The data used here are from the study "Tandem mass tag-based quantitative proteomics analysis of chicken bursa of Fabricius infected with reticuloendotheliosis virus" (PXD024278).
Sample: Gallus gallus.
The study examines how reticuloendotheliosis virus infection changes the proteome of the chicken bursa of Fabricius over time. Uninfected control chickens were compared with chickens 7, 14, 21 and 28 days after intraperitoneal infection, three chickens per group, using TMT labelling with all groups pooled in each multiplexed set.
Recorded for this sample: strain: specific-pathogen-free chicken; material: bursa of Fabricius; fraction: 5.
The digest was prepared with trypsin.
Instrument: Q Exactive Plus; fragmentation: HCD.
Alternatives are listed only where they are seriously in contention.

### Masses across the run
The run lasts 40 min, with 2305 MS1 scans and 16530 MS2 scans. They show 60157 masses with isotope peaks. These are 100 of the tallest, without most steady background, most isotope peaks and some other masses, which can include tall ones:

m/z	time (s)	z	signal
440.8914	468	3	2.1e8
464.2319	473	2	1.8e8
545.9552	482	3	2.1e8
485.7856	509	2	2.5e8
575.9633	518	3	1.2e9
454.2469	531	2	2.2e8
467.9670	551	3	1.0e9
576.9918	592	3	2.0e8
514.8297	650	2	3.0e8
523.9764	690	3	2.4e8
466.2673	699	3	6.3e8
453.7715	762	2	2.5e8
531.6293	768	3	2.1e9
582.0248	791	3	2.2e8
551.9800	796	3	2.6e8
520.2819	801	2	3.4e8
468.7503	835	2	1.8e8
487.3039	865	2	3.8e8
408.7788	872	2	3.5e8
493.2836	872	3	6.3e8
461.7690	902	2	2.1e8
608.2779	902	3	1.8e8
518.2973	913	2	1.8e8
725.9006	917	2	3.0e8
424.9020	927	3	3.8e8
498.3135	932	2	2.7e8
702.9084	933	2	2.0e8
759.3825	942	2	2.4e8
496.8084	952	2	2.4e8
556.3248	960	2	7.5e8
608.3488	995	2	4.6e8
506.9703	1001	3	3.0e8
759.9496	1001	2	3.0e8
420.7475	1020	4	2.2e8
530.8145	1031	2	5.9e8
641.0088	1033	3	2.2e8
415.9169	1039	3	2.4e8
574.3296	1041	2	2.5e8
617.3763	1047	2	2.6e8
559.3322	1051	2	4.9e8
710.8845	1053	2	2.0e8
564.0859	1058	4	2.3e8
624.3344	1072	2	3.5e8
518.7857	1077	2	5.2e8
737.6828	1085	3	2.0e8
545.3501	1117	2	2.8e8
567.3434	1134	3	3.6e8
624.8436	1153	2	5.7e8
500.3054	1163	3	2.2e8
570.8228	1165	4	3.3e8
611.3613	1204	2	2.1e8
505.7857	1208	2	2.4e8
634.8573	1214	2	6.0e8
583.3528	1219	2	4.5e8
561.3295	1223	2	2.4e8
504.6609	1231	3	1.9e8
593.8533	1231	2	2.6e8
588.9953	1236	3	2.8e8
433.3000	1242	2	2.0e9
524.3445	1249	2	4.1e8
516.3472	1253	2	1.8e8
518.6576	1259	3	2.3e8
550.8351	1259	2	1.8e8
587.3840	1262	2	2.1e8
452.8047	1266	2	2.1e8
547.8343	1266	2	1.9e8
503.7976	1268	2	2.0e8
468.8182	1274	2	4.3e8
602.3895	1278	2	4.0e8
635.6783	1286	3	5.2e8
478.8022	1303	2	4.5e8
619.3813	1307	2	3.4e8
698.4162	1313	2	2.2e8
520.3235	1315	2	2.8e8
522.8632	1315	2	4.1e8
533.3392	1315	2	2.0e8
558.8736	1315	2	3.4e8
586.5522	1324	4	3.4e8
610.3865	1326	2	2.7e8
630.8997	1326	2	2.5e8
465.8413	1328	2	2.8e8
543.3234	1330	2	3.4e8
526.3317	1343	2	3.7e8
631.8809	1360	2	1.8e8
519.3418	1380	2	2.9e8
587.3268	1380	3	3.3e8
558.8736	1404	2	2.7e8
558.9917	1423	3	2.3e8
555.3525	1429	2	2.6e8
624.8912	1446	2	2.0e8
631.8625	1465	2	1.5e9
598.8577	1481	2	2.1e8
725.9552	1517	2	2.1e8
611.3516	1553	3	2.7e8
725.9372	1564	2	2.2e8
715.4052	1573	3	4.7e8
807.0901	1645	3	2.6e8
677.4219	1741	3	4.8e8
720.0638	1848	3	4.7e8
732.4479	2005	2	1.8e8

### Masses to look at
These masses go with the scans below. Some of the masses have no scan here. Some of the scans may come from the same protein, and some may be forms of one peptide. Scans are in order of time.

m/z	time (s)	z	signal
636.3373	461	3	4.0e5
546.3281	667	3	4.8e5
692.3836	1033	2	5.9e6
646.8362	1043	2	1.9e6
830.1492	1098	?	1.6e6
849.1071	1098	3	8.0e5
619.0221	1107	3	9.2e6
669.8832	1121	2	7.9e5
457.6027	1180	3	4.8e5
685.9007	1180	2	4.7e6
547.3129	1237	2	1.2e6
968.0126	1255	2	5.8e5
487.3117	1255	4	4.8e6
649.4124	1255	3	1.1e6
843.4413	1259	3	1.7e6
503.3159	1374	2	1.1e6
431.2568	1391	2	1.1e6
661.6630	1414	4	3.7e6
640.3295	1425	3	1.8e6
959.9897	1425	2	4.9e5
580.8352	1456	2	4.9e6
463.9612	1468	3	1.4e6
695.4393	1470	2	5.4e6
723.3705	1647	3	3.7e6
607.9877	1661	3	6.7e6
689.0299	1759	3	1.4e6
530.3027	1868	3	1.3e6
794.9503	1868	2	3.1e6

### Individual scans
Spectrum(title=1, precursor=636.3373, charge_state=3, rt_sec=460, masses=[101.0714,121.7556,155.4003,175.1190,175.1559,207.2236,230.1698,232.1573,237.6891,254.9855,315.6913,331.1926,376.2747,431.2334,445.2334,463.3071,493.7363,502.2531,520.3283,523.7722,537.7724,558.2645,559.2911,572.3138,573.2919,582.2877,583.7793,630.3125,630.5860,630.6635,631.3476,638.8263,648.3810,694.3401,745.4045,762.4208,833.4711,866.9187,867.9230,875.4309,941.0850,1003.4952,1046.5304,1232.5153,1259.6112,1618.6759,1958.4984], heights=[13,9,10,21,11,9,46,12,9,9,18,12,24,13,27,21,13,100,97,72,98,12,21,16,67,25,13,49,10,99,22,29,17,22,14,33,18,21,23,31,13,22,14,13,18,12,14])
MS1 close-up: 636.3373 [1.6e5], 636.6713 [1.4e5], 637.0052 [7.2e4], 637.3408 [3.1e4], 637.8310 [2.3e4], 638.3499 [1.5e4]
Proposed peptide: (+229.16)-SRSEAENAANQGSK(+229.16) 99%
Source protein: RNA binding motif protein 27 (RBM27, F1NM59)
Interpreted peaks:
b7++: 502.2531
p-NH3+++: 630.6635
b8++: 537.7724
y3+: 520.3283
b9++: 573.2919
b10++: 630.3125
whole tag: 230.1698
y5+: 762.4208
b6++: 445.2334
y1+: 376.2747
b11++: 694.3401
b7+: 1003.4952
y2+: 463.3071
b10+: 1259.6112
y6+: 833.4711
y4-H2O++: 315.6913
y4+: 648.3810
y5-NH3+: 745.4045
b7-NH3++: 493.7363
imm Q: 101.0714
y2++: 232.1573

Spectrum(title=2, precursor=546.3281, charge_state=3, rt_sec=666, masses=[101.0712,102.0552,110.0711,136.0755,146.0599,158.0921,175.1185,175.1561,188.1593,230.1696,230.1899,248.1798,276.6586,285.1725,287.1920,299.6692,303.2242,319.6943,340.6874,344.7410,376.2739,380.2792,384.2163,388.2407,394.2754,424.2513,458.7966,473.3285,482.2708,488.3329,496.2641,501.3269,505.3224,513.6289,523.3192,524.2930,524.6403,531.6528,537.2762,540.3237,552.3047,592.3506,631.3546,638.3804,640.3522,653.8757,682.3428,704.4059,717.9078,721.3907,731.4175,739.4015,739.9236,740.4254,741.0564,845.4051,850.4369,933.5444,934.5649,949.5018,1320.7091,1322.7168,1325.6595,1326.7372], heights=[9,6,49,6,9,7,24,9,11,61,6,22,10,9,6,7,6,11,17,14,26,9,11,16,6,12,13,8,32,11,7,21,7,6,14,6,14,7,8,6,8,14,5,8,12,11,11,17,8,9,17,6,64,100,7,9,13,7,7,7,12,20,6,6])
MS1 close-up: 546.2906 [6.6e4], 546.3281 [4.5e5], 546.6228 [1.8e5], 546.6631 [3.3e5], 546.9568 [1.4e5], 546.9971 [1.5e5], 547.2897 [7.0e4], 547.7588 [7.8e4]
Proposed peptide: (+229.16)-TK(+229.16)VEESEK(+229.16) 99%
Source protein: Diaphanous related formin 2 (DIAPH2, A0A8V0Z4F8)
Interpreted peaks:
whole tag: 230.1696
y1+: 376.2739
b5++: 523.3192
b2++: 344.7410
y3+: 592.3506
b4++: 458.7966
y5+: 850.4369
y7++: 653.8757
y4+: 721.3907
y2+: 505.3224
y6+: 949.5018
p-H2O+++: 540.3237
imm E: 102.0552
a1+: 303.2242
b3++: 394.2754
b7++: 631.3546

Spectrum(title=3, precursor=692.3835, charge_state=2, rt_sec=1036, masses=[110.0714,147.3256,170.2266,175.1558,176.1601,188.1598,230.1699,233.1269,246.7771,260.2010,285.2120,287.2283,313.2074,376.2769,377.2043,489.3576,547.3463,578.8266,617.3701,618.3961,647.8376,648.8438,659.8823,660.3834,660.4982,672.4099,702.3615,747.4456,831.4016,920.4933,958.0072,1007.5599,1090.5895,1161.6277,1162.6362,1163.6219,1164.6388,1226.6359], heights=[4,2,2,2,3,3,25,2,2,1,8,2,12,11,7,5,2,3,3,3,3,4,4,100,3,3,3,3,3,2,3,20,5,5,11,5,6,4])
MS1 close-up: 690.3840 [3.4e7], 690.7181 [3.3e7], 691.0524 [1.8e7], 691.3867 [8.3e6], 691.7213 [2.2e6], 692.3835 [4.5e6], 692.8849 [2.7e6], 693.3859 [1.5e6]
Proposed peptide: (+229.16)-M(+15.99)PYEEIK(+229.16) 99%
Source protein: Diaphanous related formin 2 (DIAPH2, A0A8V0Z4F8)
Interpreted peaks:
p-CH4SO++: 660.3834
whole tag: 230.1699
y6+: 1007.5599
y1+: 376.2769
b1+: 377.2043
y2+: 489.3576
y3+: 618.3961
b4-CH4SO+: 702.3615
b5-CH4SO+: 831.4016
y4+: 747.4456

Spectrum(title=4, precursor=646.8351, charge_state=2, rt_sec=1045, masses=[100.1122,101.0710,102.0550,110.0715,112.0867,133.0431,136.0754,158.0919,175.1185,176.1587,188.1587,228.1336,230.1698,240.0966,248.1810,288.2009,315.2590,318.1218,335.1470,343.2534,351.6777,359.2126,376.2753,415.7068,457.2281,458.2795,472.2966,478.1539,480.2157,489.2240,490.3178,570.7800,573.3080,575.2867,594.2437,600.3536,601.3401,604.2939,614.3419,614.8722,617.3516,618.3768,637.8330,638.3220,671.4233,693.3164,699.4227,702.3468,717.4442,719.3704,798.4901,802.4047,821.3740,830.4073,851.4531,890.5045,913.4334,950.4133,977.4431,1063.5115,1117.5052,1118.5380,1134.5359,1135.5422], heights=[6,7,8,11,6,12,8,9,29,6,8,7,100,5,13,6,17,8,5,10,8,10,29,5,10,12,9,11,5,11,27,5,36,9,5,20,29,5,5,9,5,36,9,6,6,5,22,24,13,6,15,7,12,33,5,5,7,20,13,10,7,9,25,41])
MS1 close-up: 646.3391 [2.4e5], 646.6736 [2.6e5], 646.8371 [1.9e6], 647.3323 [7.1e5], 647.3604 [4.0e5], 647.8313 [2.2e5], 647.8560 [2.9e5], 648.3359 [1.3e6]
Proposed peptide: (+229.16)-IEQVVC(+57.02)C(+57.02)R 99%
Source protein: DNA repair and recombination protein RAD54-like (RAD54L, O12944)
Interpreted peaks:
whole tag: 230.1698
y1+: 175.1185
b4+: 699.4227
b3+: 600.3536
y7+: 950.4133
a1+: 315.2590
b5+: 798.4901
imm C(cam): 133.0431
y6+: 821.3740
y3-NH3+: 478.1539
b1+: 343.2534
y1-NH3+: 158.0919
b2+: 472.2966
p-H2O++: 637.8330
imm E: 102.0550
y2-NH3+: 318.1218
imm Q: 101.0710
imm R-NH3: 112.0867
p-NH3++: 638.3220
a4+: 671.4233
y5+: 693.3164
y4+: 594.2437
y2+: 335.1470

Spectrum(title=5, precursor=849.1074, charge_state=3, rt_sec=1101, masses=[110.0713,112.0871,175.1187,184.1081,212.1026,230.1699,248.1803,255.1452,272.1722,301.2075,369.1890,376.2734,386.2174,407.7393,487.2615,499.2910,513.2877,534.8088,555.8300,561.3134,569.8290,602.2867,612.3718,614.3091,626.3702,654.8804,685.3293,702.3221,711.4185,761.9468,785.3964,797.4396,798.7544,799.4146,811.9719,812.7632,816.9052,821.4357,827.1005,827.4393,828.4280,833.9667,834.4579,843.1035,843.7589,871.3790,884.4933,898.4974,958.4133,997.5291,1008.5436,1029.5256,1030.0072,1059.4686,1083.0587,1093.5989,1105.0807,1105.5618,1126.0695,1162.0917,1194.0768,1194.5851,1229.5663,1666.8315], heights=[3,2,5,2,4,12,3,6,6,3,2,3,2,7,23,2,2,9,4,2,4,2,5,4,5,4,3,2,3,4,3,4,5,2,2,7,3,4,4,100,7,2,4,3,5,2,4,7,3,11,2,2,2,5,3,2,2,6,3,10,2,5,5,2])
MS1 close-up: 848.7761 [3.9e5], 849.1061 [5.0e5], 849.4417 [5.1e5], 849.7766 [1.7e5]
Proposed peptide: (+229.16)-AQTQRPNLIGLTSGEM(+15.99)DTNPR via the M+1 peak 99%
Source protein: RNA binding motif protein 27 (RBM27, F1NM59)
Interpreted peaks:
p-CH4SO+++: 827.4393
y4+: 487.2615
whole tag: 230.1699
b15++: 898.4974
b5++: 407.7393
y2-NH3+: 255.1452
y2+: 272.1722
b9++: 626.3702
y1+: 175.1187
y12-CH4SO+: 1229.5663
y10-CH4SO+: 1059.4686
b10++: 654.8804
b5-NH3+: 797.4396
b8++: 569.8290
b12++: 761.9468
b1+: 301.2075
b11++: 711.4185
p-NH3+++: 843.1035
y6-CH4SO+: 685.3293
b14++: 833.9667
b7-NH3+: 1008.5436
imm R-NH3: 112.0871
b8-NH3++: 561.3134
y5+: 602.2867
b17++: 1029.5256
y3-NH3+: 369.1890
y16-CH4SO+: 1666.8315
b7++: 513.2877
y3+: 386.2174

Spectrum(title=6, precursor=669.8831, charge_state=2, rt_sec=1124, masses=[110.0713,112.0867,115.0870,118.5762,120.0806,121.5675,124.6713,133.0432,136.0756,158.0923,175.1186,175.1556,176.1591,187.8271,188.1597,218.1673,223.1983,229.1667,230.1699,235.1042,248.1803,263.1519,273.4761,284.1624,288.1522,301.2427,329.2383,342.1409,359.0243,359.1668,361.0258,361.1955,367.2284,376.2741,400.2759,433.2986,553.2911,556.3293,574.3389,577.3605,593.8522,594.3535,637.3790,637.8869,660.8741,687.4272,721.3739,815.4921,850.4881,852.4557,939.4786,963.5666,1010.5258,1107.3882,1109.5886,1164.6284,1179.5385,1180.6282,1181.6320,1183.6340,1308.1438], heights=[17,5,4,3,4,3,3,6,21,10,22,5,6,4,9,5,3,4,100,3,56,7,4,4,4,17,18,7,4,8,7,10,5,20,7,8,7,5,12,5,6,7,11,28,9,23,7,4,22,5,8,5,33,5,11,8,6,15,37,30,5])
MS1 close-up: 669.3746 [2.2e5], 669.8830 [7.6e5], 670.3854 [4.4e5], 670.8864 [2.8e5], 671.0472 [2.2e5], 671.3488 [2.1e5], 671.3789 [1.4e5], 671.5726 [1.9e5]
Proposed peptide: (+229.16)-VASSIYINSR 99%
Source protein: Olfactory marker protein (OMP, A0A8V0X8G8)
Interpreted peaks:
whole tag: 230.1699
y9+: 1010.5258
b5+: 687.4272
b6+: 850.4881
y1+: 175.1186
imm Y: 136.0756
b1+: 329.2383
a1+: 301.2427
b4+: 574.3389
y1-NH3+: 158.0923
p-H2O++: 660.8741
b9+: 1164.6284
y3-NH3+: 359.1668
y8+: 939.4786
b2+: 400.2759
y7+: 852.4557
b7+: 963.5666
imm R-NH3: 112.0867
b4-H2O+: 556.3293

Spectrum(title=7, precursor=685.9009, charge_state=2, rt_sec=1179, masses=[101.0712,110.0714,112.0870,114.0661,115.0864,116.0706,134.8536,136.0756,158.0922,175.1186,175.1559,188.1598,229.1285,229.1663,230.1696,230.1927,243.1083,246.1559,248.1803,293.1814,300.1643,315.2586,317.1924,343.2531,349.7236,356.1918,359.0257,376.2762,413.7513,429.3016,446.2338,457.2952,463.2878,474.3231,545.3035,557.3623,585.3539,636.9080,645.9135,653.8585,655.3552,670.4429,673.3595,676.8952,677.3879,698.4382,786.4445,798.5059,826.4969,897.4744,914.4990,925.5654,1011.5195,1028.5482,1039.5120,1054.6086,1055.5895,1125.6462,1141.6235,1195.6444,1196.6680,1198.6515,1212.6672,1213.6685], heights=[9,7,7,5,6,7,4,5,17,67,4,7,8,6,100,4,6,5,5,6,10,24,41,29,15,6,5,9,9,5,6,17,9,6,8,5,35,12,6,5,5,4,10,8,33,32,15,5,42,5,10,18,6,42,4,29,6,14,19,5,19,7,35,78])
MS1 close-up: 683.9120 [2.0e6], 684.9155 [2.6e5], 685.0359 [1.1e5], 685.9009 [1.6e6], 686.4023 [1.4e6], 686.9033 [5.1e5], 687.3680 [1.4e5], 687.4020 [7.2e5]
Proposed peptide: (+229.16)-LNQLQVEAAR 99%
Source protein: RNA binding motif protein 27 (RBM27, F1NM59)
Interpreted peaks:
whole tag: 230.1696
y1+: 175.1186
b5+: 826.4969
y9+: 1028.5482
y3+: 317.1924
b3+: 585.3539
p-NH3++: 677.3879
b4+: 698.4382
b1+: 343.2531
b7+: 1054.6086
a1+: 315.2586
b6+: 925.5654
b2+: 457.2952
y1-NH3+: 158.0922
y7+: 786.4445
b8+: 1125.6462
y8+: 914.4990
y3-NH3+: 300.1643
y6+: 673.3595
imm Q: 101.0712
y2-NH3+: 229.1285
y5+: 545.3035
p-H2O++: 676.8952
imm R-NH3: 112.0870
y9-NH3+: 1011.5195
int. NQ: 243.1083
int. NQL: 356.1918
y4+: 446.2338
a2+: 429.3016
a3+: 557.3623
y2+: 246.1559
a5+: 798.5059
y8-NH3+: 897.4744
y6-H2O+: 655.3552
a4+: 670.4429

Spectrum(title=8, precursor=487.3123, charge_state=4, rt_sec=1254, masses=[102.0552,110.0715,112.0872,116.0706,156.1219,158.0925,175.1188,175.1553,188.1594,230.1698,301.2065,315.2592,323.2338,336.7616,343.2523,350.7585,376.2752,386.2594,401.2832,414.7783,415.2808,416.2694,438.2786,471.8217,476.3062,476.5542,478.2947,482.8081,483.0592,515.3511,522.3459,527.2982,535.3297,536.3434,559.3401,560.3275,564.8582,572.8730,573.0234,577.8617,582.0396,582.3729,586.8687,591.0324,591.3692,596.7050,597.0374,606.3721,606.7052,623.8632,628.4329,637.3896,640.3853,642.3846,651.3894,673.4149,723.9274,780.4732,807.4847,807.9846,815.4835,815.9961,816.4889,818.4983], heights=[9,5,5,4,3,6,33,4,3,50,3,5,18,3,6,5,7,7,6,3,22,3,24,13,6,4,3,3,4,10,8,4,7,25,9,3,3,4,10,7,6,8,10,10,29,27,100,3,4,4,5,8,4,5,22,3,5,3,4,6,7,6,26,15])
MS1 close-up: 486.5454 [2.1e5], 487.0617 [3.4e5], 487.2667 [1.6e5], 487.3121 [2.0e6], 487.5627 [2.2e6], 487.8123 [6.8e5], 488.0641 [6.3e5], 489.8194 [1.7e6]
Proposed peptide: (+229.16)-IK(+229.16)ELETEIK(+229.16)R 99%
Source protein: Diaphanous related formin 2 (DIAPH2, A0A8V0Z4F8)
Interpreted peaks:
whole tag: 230.1698
y1+: 175.1188
b9+++: 591.3692
b5++: 536.3434
y5++: 438.2786
b3++: 415.2808
b7++: 651.3894
y3++: 323.2338
b4++: 471.8217
b6++: 586.8687
y2-NH3+: 515.3511
y7++: 559.3401
imm E: 102.0552
y9+++: 535.3297
b6-H2O++: 577.8617
b1+: 343.2523
y1-NH3+: 158.0925
a1+: 315.2592
y3-NH3+: 628.4329
imm R-NH3: 112.0872
b7-H2O++: 642.3846
b2++: 350.7585
p-NH3++++: 483.0592
y8++: 623.8632
p-H2O++++: 482.8081

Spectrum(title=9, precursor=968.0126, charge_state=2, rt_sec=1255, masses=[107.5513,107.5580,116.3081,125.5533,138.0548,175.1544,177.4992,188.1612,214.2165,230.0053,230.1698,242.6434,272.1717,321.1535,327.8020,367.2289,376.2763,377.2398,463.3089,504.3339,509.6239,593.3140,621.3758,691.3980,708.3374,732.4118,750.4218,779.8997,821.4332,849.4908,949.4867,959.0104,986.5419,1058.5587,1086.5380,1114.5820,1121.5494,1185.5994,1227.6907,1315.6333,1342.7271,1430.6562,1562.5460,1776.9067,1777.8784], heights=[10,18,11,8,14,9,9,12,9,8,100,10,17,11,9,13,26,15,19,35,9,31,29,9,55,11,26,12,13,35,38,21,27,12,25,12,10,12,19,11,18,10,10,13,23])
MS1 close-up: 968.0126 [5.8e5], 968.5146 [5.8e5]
Proposed peptide: (+229.16)-FTDDLQHVESASK(+229.16) 99%
Source protein: Diaphanous related formin 2 (DIAPH2, A0A8V0Z4F8)
Interpreted peaks:
whole tag: 230.1698
b4+: 708.3374
b6+: 949.4867
y6+: 849.4908
b3+: 593.3140
y4+: 621.3758
y7+: 986.5419
y5+: 750.4218
y1+: 376.2763
b7+: 1086.5380
p-H2O++: 959.0104
y9+: 1227.6907
y2+: 463.3089
y10+: 1342.7271
b1+: 377.2398
b5+: 821.4332
b8+: 1185.5994
y12++: 779.8997
y5-H2O+: 732.4118

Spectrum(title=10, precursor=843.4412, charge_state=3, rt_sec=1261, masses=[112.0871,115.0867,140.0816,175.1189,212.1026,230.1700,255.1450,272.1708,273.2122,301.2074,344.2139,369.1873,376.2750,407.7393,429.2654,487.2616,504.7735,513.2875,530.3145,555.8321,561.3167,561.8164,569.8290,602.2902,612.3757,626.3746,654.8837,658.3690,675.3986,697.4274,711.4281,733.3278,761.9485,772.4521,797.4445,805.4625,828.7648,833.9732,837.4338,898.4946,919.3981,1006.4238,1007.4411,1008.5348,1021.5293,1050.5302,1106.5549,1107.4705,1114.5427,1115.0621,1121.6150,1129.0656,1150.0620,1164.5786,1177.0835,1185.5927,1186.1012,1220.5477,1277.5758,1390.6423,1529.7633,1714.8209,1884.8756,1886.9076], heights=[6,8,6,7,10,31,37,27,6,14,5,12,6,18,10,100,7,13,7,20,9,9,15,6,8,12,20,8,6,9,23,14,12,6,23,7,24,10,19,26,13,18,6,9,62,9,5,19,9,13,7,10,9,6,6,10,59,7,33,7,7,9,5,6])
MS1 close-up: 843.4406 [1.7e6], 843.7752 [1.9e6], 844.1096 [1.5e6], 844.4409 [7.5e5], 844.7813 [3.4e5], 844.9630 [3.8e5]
Proposed peptide: (+229.16)-AQTQRPNLIGLTSGEMDTNPR 99%
Source protein: RNA binding motif protein 27 (RBM27, F1NM59)
Interpreted peaks:
y4+: 487.2616
b17++: 1021.5293
y2-NH3+: 255.1450
y12+: 1277.5758
whole tag: 230.1700
y2+: 272.1708
b15++: 898.4946
b11++: 711.4281
b5-NH3+: 797.4445
b10++: 654.8837
p-H2O+++: 837.4338
y10+: 1107.4705
b5++: 407.7393
y9+: 1006.4238
b8++: 569.8290
b1+: 301.2074
y6+: 733.3278
y8+: 919.3981
b7++: 513.2875
b12++: 761.9485
b9++: 626.3746
y3-NH3+: 369.1873
b19++: 1129.0656
b2+: 429.2654
int. PN: 212.1026
b14++: 833.9732
b8-NH3++ 13C: 561.8164
b8-NH3++: 561.3167
b7-NH3+: 1008.5348
y16+: 1714.8209
y19++: 1050.5302
y20++: 1114.5427
b4+: 658.3690
b3+: 530.3145
b13++: 805.4625
y11+: 1220.5477
y1+: 175.1189
b8-NH3+: 1121.6150
b7-NH3++: 504.7735
a1+: 273.2122
imm R-NH3: 112.0871
y5+: 602.2902

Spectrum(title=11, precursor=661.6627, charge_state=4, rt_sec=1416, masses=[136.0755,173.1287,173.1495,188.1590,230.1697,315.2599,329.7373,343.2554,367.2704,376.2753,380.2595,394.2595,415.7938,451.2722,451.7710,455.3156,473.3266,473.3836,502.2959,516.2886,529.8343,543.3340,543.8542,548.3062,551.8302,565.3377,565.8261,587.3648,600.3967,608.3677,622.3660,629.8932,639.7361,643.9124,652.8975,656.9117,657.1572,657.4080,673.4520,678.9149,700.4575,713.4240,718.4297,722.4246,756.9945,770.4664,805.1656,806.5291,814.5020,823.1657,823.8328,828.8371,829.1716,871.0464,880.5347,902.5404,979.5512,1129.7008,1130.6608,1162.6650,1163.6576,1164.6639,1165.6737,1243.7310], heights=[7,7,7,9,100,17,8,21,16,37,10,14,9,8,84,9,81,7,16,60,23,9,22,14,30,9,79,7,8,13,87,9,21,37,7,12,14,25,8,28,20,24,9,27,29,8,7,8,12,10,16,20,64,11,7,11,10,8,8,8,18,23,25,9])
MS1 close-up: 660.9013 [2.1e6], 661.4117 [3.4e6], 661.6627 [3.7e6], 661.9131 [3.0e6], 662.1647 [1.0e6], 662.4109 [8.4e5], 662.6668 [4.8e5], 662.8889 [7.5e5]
Proposed peptide: (+229.16)-K(+229.16)AEDEVLISIQQK(+229.16)PK(+229.16) via the M+1 peak 99%
Source protein: Olfactory marker protein (OMP, A0A8V0X8G8)
Interpreted peaks:
whole tag: 230.1697
b7++: 622.3660
b4++: 451.7710
y2+: 473.3266
b6++: 565.8261
b5++: 516.2886
y1+: 376.2753
y7++: 643.9124
y9++: 756.9945
b8++: 678.9149
b9++: 722.4246
p-NH3++++ 13C: 657.4080
b9-H2O++: 713.4240
y5++: 543.8542
y8++: 700.4575
b3++: 394.2595
p-NH3++++: 657.1572
p-H2O++++: 656.9117
y11++: 871.0464
b4+: 902.5404
b7+: 1243.7310
y3++: 415.7938
y2-H2O+: 455.3156
b3-NH3+: 770.4664
y6++: 600.3967
b2++: 329.7373
b6+: 1130.6608
y10++: 806.5291

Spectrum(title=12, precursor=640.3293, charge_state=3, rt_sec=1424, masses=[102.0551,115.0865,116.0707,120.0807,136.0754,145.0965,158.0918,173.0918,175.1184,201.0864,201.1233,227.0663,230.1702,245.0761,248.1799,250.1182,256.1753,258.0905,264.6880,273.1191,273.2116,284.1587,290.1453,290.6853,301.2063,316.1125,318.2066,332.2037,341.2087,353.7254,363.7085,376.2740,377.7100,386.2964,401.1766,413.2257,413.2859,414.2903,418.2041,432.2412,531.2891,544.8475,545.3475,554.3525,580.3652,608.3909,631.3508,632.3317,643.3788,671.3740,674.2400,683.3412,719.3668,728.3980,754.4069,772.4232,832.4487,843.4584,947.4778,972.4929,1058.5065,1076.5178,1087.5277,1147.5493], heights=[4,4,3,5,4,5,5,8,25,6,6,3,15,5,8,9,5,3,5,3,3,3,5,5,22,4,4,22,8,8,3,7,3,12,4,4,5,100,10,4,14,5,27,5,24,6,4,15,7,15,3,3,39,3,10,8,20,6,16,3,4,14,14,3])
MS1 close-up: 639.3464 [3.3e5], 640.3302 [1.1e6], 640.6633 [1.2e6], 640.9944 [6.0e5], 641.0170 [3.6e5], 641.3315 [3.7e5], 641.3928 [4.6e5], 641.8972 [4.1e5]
Proposed peptide: (+229.16)-AIPC(+57.02)TAEDLSTLQDR 99%
Source protein: Condensin-2 complex subunit D3 (NCAPD3, A0A8V1A9M5)
Interpreted peaks:
b2+: 414.2903
y6+: 719.3668
y1+: 175.1184
b1+: 301.2063
y7+: 832.4487
y8+: 947.4778
whole tag: 230.1702
b4+: 671.3740
y5+: 632.3317
y4+: 531.2891
b8+: 1087.5277
y9+: 1076.5178
a2+: 386.2964
b5-H2O+: 754.4069
y3+: 418.2041
b5+: 772.4232
int. TA: 173.0918
a4+: 643.3788
int. LS: 201.1233
b6+: 843.4584
int. AE: 201.0864
int. ED: 245.0761
y2+: 290.1453
int. TA-CO: 145.0965
y1-NH3+: 158.0918
imm E: 102.0551
int. AED: 316.1125
y3-NH3+: 401.1766
y9-H2O+: 1058.5065
int. PC(+57.02)TAED: 674.2400
int. ED-H2O: 227.0663
y10+: 1147.5493
b7+: 972.4929
y2-NH3+: 273.1191
int. PC(+57.02): 258.0905
a1+: 273.2116

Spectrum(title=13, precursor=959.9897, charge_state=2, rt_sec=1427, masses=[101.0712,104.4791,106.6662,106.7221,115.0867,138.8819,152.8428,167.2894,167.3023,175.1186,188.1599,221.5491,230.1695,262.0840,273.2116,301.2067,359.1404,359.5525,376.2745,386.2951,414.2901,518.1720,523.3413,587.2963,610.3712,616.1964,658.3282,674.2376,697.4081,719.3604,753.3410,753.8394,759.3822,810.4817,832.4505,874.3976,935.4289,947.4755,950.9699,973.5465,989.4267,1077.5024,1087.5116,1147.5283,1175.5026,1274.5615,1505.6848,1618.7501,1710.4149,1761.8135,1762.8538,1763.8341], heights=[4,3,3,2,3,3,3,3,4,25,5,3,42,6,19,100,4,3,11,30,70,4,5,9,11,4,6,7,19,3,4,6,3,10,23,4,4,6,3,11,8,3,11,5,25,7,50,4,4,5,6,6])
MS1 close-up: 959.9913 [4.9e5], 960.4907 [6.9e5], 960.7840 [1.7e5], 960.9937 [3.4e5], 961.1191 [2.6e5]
The same neutral mass as scan 12, in a different charge state and at about the same time. Recurring here: that scan's b1+, b2+, y1+, y6+, y7+ and y8+.
Proposed peptide: (+229.16)-AIPC(+57.02)TAEDLSTLQDR 90%
Source protein: Condensin-2 complex subunit D3 (NCAPD3, A0A8V1A9M5)
Interpreted peaks:
b1+: 301.2067
b2+: 414.2901
y13+: 1505.6848
whole tag: 230.1695
a2+: 386.2951
y1+: 175.1186
y7+: 832.4505
a1+: 273.2116
int. PC(+57.02)TAED: 674.2376
int. C(+57.02)T: 262.0840
y8+: 947.4755
y13++ 13C: 753.8394
y14+: 1618.7501
y13++: 753.3410
imm Q: 101.0712
y6+: 719.3604

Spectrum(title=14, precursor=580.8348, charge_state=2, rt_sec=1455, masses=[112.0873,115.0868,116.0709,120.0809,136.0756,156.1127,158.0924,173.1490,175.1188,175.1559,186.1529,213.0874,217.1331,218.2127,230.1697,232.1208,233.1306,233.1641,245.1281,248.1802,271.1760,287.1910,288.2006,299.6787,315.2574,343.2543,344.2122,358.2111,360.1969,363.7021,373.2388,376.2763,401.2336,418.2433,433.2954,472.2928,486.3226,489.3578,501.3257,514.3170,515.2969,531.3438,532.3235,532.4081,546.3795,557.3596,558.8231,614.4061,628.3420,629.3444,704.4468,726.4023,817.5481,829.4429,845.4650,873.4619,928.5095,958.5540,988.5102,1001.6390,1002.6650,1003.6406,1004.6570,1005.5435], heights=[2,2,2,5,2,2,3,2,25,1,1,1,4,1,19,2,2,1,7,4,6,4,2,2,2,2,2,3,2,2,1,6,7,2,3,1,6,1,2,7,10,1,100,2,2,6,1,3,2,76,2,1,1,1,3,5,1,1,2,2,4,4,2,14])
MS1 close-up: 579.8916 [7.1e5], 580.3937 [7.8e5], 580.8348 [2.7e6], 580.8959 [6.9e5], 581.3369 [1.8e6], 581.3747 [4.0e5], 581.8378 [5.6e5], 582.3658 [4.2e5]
Proposed peptide: (+229.16)-GGGIDPFLR 99%
Source protein: Eosinophil peroxidase (EPX, A0A8V1AP82)
Interpreted peaks:
y4+: 532.3235
b5+: 629.3444
y1+: 175.1188
whole tag: 230.1697
y4-NH3+: 515.2969
int. PF: 245.1281
b4+: 514.3170
b3+: 401.2336
y2-NH3+: 271.1760
a4+: 486.3226
imm F: 120.0809
b7+: 873.4619
int. PF-CO: 217.1331
b1+: 287.1910
y1-NH3+: 158.0924
int. PFL: 358.2111
a7+: 845.4650
y3-NH3+: 418.2433
y2+: 288.2006
b2+: 344.2122
imm R-NH3: 112.0873
b6+: 726.4023
int. DP: 213.0874
a3+: 373.2388

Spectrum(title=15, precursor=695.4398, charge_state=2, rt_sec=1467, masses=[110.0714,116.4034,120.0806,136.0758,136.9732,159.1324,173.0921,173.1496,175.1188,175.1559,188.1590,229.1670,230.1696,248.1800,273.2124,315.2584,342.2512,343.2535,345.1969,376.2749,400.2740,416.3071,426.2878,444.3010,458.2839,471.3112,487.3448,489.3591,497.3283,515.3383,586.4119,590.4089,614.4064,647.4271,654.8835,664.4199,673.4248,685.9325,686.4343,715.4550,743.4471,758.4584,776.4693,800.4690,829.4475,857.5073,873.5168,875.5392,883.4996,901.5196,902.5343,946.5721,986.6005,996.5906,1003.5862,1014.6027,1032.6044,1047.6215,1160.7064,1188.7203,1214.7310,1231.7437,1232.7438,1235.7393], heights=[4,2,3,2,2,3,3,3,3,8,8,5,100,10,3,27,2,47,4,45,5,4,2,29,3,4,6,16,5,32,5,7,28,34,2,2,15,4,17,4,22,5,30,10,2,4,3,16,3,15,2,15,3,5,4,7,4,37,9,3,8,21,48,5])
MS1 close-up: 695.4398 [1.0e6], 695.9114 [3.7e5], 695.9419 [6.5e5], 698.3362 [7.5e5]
Proposed peptide: (+229.16)-LTAVEGTLK(+229.16) 99%
Source protein: Enhancer of mRNA-decapping protein 4 (EDC4, A0A1D5P1Q3)
Interpreted peaks:
whole tag: 230.1696
b1+: 343.2535
y1+: 376.2749
y8+: 1047.6215
y4+: 647.4271
b3+: 515.3383
y5+: 776.4693
b2+: 444.3010
b4+: 614.4064
a1+: 315.2584
b5+: 743.4471
p-H2O++: 686.4343
y2+: 489.3591
y6+: 875.5392
b7+: 901.5196
y7+: 946.5721
b6+: 800.4690
y3+: 590.4089
b8+: 1014.6027
a3+: 487.3448
y5-H2O+: 758.4584
a4+: 586.4119
b8-H2O+: 996.5906
b3-H2O+: 497.3283
a5+: 715.4550
a2+: 416.3071
b7-H2O+: 883.4996
a7+: 873.5168
a8+: 986.6005
int. TA: 173.0921
b2-H2O+: 426.2878

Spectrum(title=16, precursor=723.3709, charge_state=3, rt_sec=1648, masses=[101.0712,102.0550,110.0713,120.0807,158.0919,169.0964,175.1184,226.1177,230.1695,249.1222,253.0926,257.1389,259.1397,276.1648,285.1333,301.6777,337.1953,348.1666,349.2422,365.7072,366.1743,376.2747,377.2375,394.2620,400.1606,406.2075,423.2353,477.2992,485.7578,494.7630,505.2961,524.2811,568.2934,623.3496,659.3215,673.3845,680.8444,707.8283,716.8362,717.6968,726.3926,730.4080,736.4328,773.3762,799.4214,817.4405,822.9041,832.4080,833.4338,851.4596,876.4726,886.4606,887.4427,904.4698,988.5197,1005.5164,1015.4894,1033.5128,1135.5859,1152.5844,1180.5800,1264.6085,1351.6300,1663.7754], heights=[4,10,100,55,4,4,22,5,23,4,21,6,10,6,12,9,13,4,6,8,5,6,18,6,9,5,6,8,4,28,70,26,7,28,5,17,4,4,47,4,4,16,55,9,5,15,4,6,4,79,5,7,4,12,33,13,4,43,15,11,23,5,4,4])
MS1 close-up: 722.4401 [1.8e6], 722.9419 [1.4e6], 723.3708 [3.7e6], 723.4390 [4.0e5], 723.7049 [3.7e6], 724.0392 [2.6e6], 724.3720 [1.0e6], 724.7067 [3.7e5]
Proposed peptide: (+229.16)-FQPAGSSEFHDLVTFTR 99%
Source protein: Immunoglobulin superfamily member 3 (IGSF3, A0A8V0XZV7)
Interpreted peaks:
imm H: 110.0713
y7+: 851.4596
b2+: 505.2961
imm F: 120.0807
y6+: 736.4328
b11++: 716.8362
b8+: 1033.5128
y8+: 988.5197
y8++: 494.7630
y5+: 623.3496
y4+: 524.2811
b9+: 1180.5800
whole tag: 230.1695
y1+: 175.1184
int. HD: 253.0926
b1+: 377.2375
b4+: 673.3845
b5+: 730.4080
b6+: 817.4405
y9+: 1135.5859
a8+: 1005.5164
b7+: 904.4698
int. FH: 285.1333
a9+: 1152.5844
y2-NH3+: 259.1397
imm E: 102.0550
b12++: 773.3762
int. FHD: 400.1606
a2+: 477.2992
y9++: 568.2934
b7-H2O+: 886.4606
y3+: 423.2353
int. FH-CO: 257.1389
a1+: 349.2422
y15++: 832.4080
y2+: 276.1648
y3-NH3+: 406.2075
b10++: 659.3215
int. QP: 226.1177
int. HDL: 366.1743
b6-H2O+: 799.4214
a7+: 876.4726
int. TF: 249.1222
y1-NH3+: 158.0919
b13++: 822.9041
y8-H2O++: 485.7578
b7-NH3+: 887.4427
p-NH3+++: 717.6968
imm Q: 101.0712
int. PA: 169.0964
b11-H2O++: 707.8283

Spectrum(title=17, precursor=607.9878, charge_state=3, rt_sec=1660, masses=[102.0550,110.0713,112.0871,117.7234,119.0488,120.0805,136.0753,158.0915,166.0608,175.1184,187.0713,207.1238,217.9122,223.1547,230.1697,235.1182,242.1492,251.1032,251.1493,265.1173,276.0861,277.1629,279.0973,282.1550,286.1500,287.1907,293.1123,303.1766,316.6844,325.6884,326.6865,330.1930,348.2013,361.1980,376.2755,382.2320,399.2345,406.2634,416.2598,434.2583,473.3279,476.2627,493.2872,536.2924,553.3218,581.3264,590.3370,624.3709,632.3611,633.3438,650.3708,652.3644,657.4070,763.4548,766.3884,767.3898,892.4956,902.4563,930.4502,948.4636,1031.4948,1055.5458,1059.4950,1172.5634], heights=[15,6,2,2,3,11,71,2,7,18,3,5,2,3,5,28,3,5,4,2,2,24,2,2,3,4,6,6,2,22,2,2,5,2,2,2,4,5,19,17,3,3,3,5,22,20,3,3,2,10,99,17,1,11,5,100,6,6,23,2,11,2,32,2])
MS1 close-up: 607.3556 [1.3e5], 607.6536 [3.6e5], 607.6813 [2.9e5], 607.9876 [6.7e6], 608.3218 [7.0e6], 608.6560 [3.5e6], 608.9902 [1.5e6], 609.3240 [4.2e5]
Proposed peptide: (+229.16)-GFFADYEIPHLQR 99%
Source protein: ADP-ribosyl cyclase/cyclic ADP-ribose hydrolase (BST1, A0A8V0Y5N7)
Interpreted peaks:
b5+: 767.3898
y5+: 650.3708
imm Y: 136.0753
b7+: 1059.4950
int. PH: 235.1182
y4++: 277.1629
b6+: 930.4502
y5++: 325.6884
y4+: 553.3218
b3+: 581.3264
y3+: 416.2598
y1+: 175.1184
b4+: 652.3644
b2+: 434.2583
imm E: 102.0550
a7+: 1031.4948
y6+: 763.4548
imm F: 120.0805
y5-NH3+: 633.3438
imm H: 110.0713
int. YE: 293.1123
a6+: 902.4563
y2+: 303.1766
y7+: 892.4956
a2+: 406.2634
int. IPH: 348.2013
int. PH-CO: 207.1238
int. DY-CO: 251.1032
y4-NH3+: 536.2924
whole tag: 230.1697
int. HL: 251.1493
y3-NH3+: 399.2345
b1+: 287.1907
a4+: 624.3709
int. PHLQ: 476.2627
int. AD: 187.0713
y2-NH3+: 286.1500
int. LQ: 242.1492
int. HL-CO: 223.1547
int. YE-CO: 265.1173
y6++: 382.2320
imm R-NH3: 112.0871
y1-NH3+: 158.0915
int. DY: 279.0973

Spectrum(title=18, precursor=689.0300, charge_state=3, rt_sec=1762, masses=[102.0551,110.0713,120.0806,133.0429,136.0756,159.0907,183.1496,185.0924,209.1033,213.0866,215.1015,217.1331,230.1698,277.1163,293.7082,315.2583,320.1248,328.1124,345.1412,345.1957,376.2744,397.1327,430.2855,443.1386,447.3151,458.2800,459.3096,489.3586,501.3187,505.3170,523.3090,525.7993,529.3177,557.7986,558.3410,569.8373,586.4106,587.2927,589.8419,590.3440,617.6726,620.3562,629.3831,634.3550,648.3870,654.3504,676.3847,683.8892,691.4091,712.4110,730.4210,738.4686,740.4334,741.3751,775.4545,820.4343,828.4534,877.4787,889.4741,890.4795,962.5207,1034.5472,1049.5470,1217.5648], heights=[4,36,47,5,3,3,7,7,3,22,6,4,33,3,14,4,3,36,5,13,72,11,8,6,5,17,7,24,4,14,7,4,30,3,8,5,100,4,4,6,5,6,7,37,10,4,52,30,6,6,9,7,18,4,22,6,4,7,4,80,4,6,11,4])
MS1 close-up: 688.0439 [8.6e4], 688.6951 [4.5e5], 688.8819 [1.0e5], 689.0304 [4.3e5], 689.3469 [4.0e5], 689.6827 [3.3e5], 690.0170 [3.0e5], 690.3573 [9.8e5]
Proposed peptide: not identified

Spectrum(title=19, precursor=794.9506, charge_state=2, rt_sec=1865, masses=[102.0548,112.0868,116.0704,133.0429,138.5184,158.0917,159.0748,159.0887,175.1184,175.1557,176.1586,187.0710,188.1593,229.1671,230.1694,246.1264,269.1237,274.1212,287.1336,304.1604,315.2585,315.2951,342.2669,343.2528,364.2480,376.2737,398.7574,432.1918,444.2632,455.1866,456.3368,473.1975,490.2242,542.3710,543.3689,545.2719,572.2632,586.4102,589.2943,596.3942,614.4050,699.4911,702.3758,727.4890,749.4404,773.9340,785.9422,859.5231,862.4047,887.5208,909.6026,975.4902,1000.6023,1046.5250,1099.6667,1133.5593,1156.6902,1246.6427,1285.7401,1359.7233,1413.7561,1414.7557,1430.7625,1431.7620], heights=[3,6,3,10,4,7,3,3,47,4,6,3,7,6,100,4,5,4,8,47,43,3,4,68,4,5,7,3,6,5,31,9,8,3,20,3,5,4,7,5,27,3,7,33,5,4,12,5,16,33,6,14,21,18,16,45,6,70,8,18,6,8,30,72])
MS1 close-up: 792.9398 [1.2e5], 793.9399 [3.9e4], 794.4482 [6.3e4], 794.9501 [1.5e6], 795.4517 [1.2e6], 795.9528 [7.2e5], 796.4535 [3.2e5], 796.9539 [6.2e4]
Proposed peptide: (+229.16)-ILSAIC(+57.02)IVGEER 99%
Source protein: Diaphanous related formin 2 (DIAPH2, A0A8V0Z4F8)
Interpreted peaks:
whole tag: 230.1694
y11+: 1246.6427
b1+: 343.2528
y2+: 304.1604
y1+: 175.1184
y10+: 1133.5593
a1+: 315.2585
b6+: 887.5208
b5+: 727.4890
b2+: 456.3368
b4+: 614.4050
b7+: 1000.6023
b3+: 543.3689
y9+: 1046.5250
b8+: 1099.6667
y7+: 862.4047
y8+: 975.4902
p-H2O++: 785.9422
imm C(cam): 133.0429
y4-NH3+: 473.1975
y2-NH3+: 287.1336
b10+: 1285.7401
y4+: 490.2242
y1-NH3+: 158.0917
y5+: 589.2943
y6+: 702.3758
b9+: 1156.6902
imm R-NH3: 112.0868
y5-NH3+: 572.2632
b4-H2O+: 596.3942
a6+: 859.5231
a4+: 586.4102
int. IC(+57.02)-CO: 246.1264
int. IC(+57.02): 274.1212
int. SA: 159.0748
int. SAIC(+57.02): 432.1918
a5+: 699.4911
int. GE: 187.0710
imm E: 102.0548

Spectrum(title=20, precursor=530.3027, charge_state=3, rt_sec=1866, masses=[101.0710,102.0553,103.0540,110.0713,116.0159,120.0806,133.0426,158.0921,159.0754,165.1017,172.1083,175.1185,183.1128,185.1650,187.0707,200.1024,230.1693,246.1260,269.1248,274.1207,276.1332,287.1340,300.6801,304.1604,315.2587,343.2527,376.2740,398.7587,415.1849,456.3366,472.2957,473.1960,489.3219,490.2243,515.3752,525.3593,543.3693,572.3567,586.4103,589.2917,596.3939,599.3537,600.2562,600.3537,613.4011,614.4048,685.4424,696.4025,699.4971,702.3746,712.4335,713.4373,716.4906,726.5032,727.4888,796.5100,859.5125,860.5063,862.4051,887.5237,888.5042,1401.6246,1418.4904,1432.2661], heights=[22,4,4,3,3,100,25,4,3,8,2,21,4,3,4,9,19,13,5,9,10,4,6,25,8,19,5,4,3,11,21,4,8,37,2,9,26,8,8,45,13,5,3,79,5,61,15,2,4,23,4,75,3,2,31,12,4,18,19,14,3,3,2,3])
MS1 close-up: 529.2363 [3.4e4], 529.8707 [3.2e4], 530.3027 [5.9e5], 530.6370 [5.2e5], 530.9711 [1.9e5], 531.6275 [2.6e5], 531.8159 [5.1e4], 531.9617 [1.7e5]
The same neutral mass as scan 19, at another charge and at about the same time. Recurring here: scan 19's b5+, b6+, y1+, y2+, y4+, y5+, y6+ and y7+.
Proposed peptide: (+229.16)-ILSAIC(+57.02)IVGEER 99%
Source protein: Diaphanous related formin 2 (DIAPH2, A0A8V0Z4F8)
Interpreted peaks:
b4+: 614.4048
y5+: 589.2917
y4+: 490.2243
b5+: 727.4888
b3+: 543.3693
y2+: 304.1604
imm C(cam): 133.0426
y6+: 702.3746
y1+: 175.1185
y7+: 862.4051
b1+: 343.2527
whole tag: 230.1693
b6+: 887.5237
b4-H2O+: 596.3939
int. IC(+57.02)-CO: 246.1260
b2+: 456.3366
b3-H2O+: 525.3593
int. IC(+57.02): 274.1207
a4+: 586.4103
a1+: 315.2587
y4-NH3+: 473.1960
y2-NH3+: 287.1340
y1-NH3+: 158.0921
int. GE: 187.0707
imm E: 102.0553
a5+: 699.4971
int. SA: 159.0754
a3+: 515.3752

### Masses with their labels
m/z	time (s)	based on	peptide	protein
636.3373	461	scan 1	(+229.16)-SRSEAENAANQGSK(+229.16)	RBM27
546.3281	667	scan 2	(+229.16)-TK(+229.16)VEESEK(+229.16)	DIAPH2
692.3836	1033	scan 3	(+229.16)-M(+15.99)PYEEIK(+229.16)	DIAPH2
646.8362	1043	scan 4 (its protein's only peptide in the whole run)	(+229.16)-IEQVVC(+57.02)C(+57.02)R	RAD54L (rests on one peptide)
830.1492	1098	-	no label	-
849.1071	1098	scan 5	(+229.16)-AQTQRPNLIGLTSGEM(+15.99)DTNPR via the M+1 peak	RBM27
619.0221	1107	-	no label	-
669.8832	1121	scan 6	(+229.16)-VASSIYINSR	OMP
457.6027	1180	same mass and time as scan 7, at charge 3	(+229.16)-LNQLQVEAAR	RBM27
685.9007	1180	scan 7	(+229.16)-LNQLQVEAAR	RBM27
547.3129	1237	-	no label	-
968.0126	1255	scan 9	(+229.16)-FTDDLQHVESASK(+229.16)	DIAPH2
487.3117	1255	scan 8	(+229.16)-IK(+229.16)ELETEIK(+229.16)R	DIAPH2
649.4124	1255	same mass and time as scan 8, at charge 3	(+229.16)-IK(+229.16)ELETEIK(+229.16)R	DIAPH2
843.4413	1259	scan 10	(+229.16)-AQTQRPNLIGLTSGEMDTNPR	RBM27
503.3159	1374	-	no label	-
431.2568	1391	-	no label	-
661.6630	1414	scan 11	(+229.16)-K(+229.16)AEDEVLISIQQK(+229.16)PK(+229.16) via the M+1 peak	OMP
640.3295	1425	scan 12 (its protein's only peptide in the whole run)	(+229.16)-AIPC(+57.02)TAEDLSTLQDR	NCAPD3 (rests on one peptide)
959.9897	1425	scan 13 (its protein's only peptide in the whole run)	(+229.16)-AIPC(+57.02)TAEDLSTLQDR	NCAPD3 (rests on one peptide)
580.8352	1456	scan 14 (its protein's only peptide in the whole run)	(+229.16)-GGGIDPFLR	EPX (rests on one peptide)
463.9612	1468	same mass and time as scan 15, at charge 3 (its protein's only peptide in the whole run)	(+229.16)-LTAVEGTLK(+229.16)	EDC4 (rests on one peptide)
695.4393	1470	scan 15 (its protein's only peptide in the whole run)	(+229.16)-LTAVEGTLK(+229.16)	EDC4 (rests on one peptide)
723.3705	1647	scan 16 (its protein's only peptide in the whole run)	(+229.16)-FQPAGSSEFHDLVTFTR	IGSF3 (rests on one peptide)
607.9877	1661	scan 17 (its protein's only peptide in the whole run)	(+229.16)-GFFADYEIPHLQR	BST1 (rests on one peptide)
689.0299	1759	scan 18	no label	-
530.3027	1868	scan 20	(+229.16)-ILSAIC(+57.02)IVGEER	DIAPH2
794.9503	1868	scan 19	(+229.16)-ILSAIC(+57.02)IVGEER	DIAPH2

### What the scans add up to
- Scans 1, 5, 7 and 10: 3 peptides of RNA binding motif protein 27 (RBM27, F1NM59). These scans cover residues 440-460, 842-851 and 935-948 of its 1006 residues.
- Scans 2, 3, 8, 9, 19 and 20: 5 peptides of Diaphanous related formin 2 (DIAPH2, A0A8V0Z4F8). These scans cover residues 274-285, 494-501, 531-540, 890-896 and 1058-1070 of its 1264 residues.
- Scans 6 and 11: 2 peptides of Olfactory marker protein (OMP, A0A8V0X8G8). These scans cover residues 395-409 and 445-454 of its 634 residues.